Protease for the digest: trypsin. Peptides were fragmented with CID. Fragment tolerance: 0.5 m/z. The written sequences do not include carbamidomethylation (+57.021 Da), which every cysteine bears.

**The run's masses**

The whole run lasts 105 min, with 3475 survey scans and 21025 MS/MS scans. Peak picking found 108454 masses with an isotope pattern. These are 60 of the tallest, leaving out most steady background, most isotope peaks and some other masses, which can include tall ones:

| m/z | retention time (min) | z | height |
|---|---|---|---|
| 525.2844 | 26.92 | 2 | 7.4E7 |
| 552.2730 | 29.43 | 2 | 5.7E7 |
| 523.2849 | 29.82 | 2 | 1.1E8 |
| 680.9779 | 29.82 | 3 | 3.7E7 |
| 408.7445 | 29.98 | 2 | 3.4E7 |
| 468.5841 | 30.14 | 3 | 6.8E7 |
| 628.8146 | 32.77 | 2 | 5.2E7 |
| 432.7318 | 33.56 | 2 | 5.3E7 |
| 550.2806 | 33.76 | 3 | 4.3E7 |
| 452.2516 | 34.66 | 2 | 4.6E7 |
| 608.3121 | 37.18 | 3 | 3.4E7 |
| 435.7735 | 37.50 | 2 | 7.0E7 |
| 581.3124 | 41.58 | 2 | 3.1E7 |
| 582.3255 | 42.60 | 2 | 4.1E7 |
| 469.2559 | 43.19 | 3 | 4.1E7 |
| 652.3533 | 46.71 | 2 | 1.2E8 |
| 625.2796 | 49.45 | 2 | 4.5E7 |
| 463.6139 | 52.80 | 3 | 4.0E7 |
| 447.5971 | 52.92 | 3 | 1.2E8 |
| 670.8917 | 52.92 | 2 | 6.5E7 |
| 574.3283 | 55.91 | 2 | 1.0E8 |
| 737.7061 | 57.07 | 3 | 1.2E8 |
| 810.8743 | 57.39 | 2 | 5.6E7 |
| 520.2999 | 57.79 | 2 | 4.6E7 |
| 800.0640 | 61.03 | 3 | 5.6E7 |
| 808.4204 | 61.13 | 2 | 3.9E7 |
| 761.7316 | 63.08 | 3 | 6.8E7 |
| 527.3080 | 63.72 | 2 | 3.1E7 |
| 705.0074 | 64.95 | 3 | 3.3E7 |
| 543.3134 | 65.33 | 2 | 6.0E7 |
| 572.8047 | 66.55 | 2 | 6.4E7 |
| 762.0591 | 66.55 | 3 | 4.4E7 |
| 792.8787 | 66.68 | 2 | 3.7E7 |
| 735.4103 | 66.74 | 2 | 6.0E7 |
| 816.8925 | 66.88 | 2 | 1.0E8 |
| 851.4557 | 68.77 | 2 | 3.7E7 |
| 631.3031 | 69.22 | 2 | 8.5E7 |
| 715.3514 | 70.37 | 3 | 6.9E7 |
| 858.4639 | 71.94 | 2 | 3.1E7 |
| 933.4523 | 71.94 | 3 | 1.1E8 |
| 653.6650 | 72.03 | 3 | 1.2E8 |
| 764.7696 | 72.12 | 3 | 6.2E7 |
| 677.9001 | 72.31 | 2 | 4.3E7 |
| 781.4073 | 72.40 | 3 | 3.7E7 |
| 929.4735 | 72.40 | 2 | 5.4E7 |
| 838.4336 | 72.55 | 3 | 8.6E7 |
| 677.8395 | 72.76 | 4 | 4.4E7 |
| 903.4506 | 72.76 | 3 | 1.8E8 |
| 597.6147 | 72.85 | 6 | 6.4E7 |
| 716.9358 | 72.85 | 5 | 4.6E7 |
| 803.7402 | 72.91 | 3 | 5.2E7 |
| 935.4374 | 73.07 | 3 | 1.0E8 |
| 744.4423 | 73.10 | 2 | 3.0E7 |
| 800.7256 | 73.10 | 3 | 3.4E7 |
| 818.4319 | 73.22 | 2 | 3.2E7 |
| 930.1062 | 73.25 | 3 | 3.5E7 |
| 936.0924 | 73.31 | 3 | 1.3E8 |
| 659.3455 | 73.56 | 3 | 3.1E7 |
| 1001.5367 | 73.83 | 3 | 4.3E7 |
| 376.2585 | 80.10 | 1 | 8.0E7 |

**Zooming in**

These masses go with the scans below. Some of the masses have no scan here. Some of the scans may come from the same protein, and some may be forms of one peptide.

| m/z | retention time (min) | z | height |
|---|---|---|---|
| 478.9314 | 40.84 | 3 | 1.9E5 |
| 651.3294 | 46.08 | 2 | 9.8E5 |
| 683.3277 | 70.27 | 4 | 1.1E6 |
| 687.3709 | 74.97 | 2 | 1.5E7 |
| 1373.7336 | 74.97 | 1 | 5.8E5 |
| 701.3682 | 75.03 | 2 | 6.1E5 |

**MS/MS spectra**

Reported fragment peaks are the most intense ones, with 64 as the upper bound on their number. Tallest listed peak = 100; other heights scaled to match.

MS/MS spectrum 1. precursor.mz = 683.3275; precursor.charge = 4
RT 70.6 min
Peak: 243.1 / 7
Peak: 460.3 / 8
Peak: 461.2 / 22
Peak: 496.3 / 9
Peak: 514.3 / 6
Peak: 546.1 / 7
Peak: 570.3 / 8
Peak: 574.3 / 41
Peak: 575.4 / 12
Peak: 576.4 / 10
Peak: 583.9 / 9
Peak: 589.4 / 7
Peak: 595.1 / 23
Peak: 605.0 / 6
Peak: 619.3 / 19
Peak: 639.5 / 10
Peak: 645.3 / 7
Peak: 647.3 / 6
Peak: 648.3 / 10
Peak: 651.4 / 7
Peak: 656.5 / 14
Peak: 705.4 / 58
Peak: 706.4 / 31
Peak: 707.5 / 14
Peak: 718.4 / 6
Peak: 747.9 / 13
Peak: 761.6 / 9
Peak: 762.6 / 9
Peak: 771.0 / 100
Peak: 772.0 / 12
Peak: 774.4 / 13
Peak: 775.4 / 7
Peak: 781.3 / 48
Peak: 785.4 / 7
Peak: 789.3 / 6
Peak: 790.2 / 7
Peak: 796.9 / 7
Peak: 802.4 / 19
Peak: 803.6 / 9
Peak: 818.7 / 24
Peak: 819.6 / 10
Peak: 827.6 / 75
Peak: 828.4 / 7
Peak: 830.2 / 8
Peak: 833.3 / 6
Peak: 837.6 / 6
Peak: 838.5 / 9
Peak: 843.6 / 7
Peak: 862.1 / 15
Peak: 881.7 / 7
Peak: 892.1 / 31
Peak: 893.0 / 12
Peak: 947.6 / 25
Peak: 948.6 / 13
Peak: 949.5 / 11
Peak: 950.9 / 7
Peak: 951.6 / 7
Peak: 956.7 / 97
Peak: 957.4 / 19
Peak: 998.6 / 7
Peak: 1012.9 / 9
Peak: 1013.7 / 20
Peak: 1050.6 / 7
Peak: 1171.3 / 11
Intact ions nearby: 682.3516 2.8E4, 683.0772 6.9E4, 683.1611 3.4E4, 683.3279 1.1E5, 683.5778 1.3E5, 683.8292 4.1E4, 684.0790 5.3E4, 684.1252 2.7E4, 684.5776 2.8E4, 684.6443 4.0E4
Assigned peaks:
b13++: 771.0
b16++: 956.7
b14++: 827.6
y6+: 705.4
b20+++: 781.3
y5+: 574.3
y15++ or b15++: 892.1
y6+ isotope: 706.4
y8+ or b8+: 947.6
y7+ or b14-H2O++: 818.7
b15+++ or y15+++: 595.1
b5+: 619.3
b22+++: 862.1
y5+ isotope: 575.4
b20++: 1171.3
b17++: 1012.9
y4+: 460.3
b6+: 718.4
b7+: 833.3
Shortlist:
  REDSMVDNSQHLQIEELMNALEK as its M+1 isotope (prob. 90%)
From: ERC protein 2 (Erc2, Q6PH08, Mus musculus)

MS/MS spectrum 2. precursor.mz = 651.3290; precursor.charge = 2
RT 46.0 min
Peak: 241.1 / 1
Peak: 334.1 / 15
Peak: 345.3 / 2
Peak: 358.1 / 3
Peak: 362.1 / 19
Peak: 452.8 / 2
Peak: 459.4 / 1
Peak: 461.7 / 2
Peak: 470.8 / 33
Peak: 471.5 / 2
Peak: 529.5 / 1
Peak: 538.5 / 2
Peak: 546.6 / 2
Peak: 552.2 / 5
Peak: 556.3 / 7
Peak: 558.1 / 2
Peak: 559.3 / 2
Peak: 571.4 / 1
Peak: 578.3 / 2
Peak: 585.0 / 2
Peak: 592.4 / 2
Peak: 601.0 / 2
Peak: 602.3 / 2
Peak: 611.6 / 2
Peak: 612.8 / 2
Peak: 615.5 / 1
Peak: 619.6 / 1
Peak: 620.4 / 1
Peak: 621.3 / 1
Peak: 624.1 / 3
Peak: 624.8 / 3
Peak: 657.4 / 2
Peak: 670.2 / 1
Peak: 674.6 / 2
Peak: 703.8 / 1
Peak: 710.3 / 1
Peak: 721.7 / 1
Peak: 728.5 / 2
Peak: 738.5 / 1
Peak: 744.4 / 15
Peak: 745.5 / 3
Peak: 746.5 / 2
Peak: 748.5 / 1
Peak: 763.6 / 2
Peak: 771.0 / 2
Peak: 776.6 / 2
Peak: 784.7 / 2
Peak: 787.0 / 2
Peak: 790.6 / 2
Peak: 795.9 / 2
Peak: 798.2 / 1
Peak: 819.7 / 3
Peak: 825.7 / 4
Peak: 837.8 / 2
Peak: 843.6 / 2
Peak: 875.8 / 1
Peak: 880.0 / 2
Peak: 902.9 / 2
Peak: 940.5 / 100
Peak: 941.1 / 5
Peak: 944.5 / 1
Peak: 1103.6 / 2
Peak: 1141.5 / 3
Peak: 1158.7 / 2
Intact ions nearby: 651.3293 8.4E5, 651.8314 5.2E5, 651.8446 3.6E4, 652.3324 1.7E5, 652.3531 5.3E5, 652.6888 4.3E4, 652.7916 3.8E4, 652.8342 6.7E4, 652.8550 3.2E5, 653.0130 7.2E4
Assigned peaks: nothing assigned
Shortlist: unidentified

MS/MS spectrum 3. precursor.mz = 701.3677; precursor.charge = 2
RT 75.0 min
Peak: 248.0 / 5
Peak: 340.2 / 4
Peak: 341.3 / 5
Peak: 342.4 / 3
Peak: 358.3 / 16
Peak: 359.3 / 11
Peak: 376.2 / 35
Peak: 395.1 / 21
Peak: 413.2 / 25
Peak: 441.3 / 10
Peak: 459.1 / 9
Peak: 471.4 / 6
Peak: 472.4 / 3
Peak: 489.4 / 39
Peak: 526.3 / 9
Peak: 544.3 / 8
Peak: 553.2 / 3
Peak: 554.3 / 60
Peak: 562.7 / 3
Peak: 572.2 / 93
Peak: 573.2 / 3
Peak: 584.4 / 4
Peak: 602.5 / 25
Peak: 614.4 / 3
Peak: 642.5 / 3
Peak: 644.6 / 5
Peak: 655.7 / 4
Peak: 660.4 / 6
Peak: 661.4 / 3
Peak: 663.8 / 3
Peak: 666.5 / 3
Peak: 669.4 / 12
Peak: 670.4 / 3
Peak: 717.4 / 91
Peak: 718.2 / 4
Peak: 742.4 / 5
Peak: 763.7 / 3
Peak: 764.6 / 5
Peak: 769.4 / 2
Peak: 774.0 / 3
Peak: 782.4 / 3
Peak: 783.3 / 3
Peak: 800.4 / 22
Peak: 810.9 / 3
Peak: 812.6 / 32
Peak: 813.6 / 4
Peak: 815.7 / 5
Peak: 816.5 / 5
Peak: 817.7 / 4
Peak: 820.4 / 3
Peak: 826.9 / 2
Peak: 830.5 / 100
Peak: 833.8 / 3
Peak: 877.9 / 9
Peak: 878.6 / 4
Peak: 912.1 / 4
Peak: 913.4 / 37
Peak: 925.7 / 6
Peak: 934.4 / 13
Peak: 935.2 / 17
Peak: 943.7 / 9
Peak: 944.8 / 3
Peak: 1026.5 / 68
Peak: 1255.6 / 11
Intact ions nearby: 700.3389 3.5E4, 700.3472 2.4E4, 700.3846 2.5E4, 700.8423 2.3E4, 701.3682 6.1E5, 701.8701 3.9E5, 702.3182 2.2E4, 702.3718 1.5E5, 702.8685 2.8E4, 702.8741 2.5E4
Assigned peaks:
y8+: 830.5
b5+: 572.2
y7+: 717.4
b5-H2O+: 554.3
y5+: 489.4
b8+: 913.4
y6+: 602.5
b7+: 800.4
y3-NH3+: 358.3
b12+: 1255.6
b4-H2O+: 441.3
y9+: 943.7
b4+: 459.1
a5+: 544.3
y9-H2O+: 925.7
y6-H2O+: 584.4
b5+ isotope: 573.2
b7-H2O+: 782.4
y9+ isotope: 944.8
Shortlist:
  (fo)-MDAIILDLGGDIK (prob. 80%)

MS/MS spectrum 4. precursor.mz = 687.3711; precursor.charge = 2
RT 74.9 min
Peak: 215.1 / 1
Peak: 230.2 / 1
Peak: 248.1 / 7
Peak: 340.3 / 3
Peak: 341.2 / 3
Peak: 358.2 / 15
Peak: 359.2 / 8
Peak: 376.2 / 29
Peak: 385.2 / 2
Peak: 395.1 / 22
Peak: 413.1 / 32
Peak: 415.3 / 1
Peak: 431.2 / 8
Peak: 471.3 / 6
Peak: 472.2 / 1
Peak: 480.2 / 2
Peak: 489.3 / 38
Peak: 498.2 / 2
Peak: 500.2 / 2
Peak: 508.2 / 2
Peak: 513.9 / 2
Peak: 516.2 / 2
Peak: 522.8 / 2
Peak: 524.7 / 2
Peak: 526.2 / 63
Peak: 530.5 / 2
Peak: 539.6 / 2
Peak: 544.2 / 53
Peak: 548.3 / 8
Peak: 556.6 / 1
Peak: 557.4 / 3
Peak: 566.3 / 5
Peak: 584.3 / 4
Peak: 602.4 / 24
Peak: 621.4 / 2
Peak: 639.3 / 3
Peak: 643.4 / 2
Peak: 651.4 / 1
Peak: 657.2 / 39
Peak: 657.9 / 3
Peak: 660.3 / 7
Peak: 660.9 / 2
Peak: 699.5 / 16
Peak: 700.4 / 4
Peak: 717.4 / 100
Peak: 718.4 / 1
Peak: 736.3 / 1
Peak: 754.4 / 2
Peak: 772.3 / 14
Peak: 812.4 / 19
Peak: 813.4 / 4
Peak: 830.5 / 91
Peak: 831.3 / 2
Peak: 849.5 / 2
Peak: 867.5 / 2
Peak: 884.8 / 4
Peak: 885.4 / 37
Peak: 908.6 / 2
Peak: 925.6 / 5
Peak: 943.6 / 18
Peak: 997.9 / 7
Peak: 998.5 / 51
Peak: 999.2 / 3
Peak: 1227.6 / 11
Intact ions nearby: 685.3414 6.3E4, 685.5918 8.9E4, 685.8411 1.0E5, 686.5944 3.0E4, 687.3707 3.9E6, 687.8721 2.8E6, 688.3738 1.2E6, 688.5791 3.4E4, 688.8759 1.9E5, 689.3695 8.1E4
Assigned peaks:
y7+: 717.4
y8+: 830.5
b5-H2O+: 526.2
b5+: 544.2
b6+: 657.2
y5+: 489.3
b8+: 885.4
b4-H2O+: 413.1
y6+: 602.4
y8-H2O+: 812.4
y9+: 943.6
y3-NH3+: 358.2
b7+: 772.3
b12+: 1227.6
b4+: 431.2
y5-H2O+: 471.3
y9-H2O+: 925.6
y6-H2O+: 584.3
b6-H2O+: 639.3
y8+ isotope: 831.3
a5+: 516.2
b7-H2O+: 754.4
b8-H2O+: 867.5
y7+ isotope: 718.4
Shortlist:
  MDAIILDLGGDIK (prob. 99%)

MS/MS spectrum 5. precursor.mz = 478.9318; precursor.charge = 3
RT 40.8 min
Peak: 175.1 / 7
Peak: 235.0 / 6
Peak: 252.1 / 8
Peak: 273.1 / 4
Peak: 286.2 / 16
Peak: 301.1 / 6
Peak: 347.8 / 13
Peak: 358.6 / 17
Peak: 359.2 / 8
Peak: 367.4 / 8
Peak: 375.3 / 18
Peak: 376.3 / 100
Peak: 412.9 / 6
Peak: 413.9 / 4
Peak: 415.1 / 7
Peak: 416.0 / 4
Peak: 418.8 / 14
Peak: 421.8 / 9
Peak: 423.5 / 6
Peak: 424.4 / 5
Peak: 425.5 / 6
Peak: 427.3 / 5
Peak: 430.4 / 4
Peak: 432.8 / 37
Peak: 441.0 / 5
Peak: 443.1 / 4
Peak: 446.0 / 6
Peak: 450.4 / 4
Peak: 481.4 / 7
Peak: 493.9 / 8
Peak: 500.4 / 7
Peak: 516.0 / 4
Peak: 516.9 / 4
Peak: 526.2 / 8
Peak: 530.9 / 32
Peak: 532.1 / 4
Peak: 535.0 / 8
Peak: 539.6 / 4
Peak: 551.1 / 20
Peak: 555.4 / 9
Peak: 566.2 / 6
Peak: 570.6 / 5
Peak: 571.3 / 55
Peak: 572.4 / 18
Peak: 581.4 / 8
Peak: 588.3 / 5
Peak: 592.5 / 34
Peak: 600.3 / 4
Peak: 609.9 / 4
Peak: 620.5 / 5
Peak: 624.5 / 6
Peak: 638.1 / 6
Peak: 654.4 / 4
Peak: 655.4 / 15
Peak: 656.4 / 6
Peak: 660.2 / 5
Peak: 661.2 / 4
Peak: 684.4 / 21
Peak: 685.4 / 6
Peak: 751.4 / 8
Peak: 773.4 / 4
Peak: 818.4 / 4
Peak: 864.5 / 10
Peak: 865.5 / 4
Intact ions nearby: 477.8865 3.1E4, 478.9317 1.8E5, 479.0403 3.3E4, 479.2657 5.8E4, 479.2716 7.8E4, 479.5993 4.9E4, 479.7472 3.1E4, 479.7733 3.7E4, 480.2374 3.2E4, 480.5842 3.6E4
Assigned peaks:
b5+: 571.3
y7++: 432.8
y6-NH3+: 684.4
b5+ isotope: 572.4
b6-H2O++: 358.6
b5++: 286.2
y7+: 864.5
b10++: 581.4
y1+: 175.1
y6-NH3+ isotope: 685.4
y7+ isotope: 865.5
Shortlist:
  ADLRDYRGTLVR (prob. 90%)

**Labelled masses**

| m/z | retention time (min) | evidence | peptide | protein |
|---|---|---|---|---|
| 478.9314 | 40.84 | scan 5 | ADLRDYRGTLVR | - |
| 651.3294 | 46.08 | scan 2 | not assigned | - |
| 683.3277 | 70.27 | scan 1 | REDSMVDNSQHLQIEELMNALEK as its M+1 isotope | Erc2 |
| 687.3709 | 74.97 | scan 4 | MDAIILDLGGDIK | - |
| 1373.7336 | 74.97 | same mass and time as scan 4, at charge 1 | MDAIILDLGGDIK | - |
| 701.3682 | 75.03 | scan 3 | (fo)-MDAIILDLGGDIK (uncertain) | - |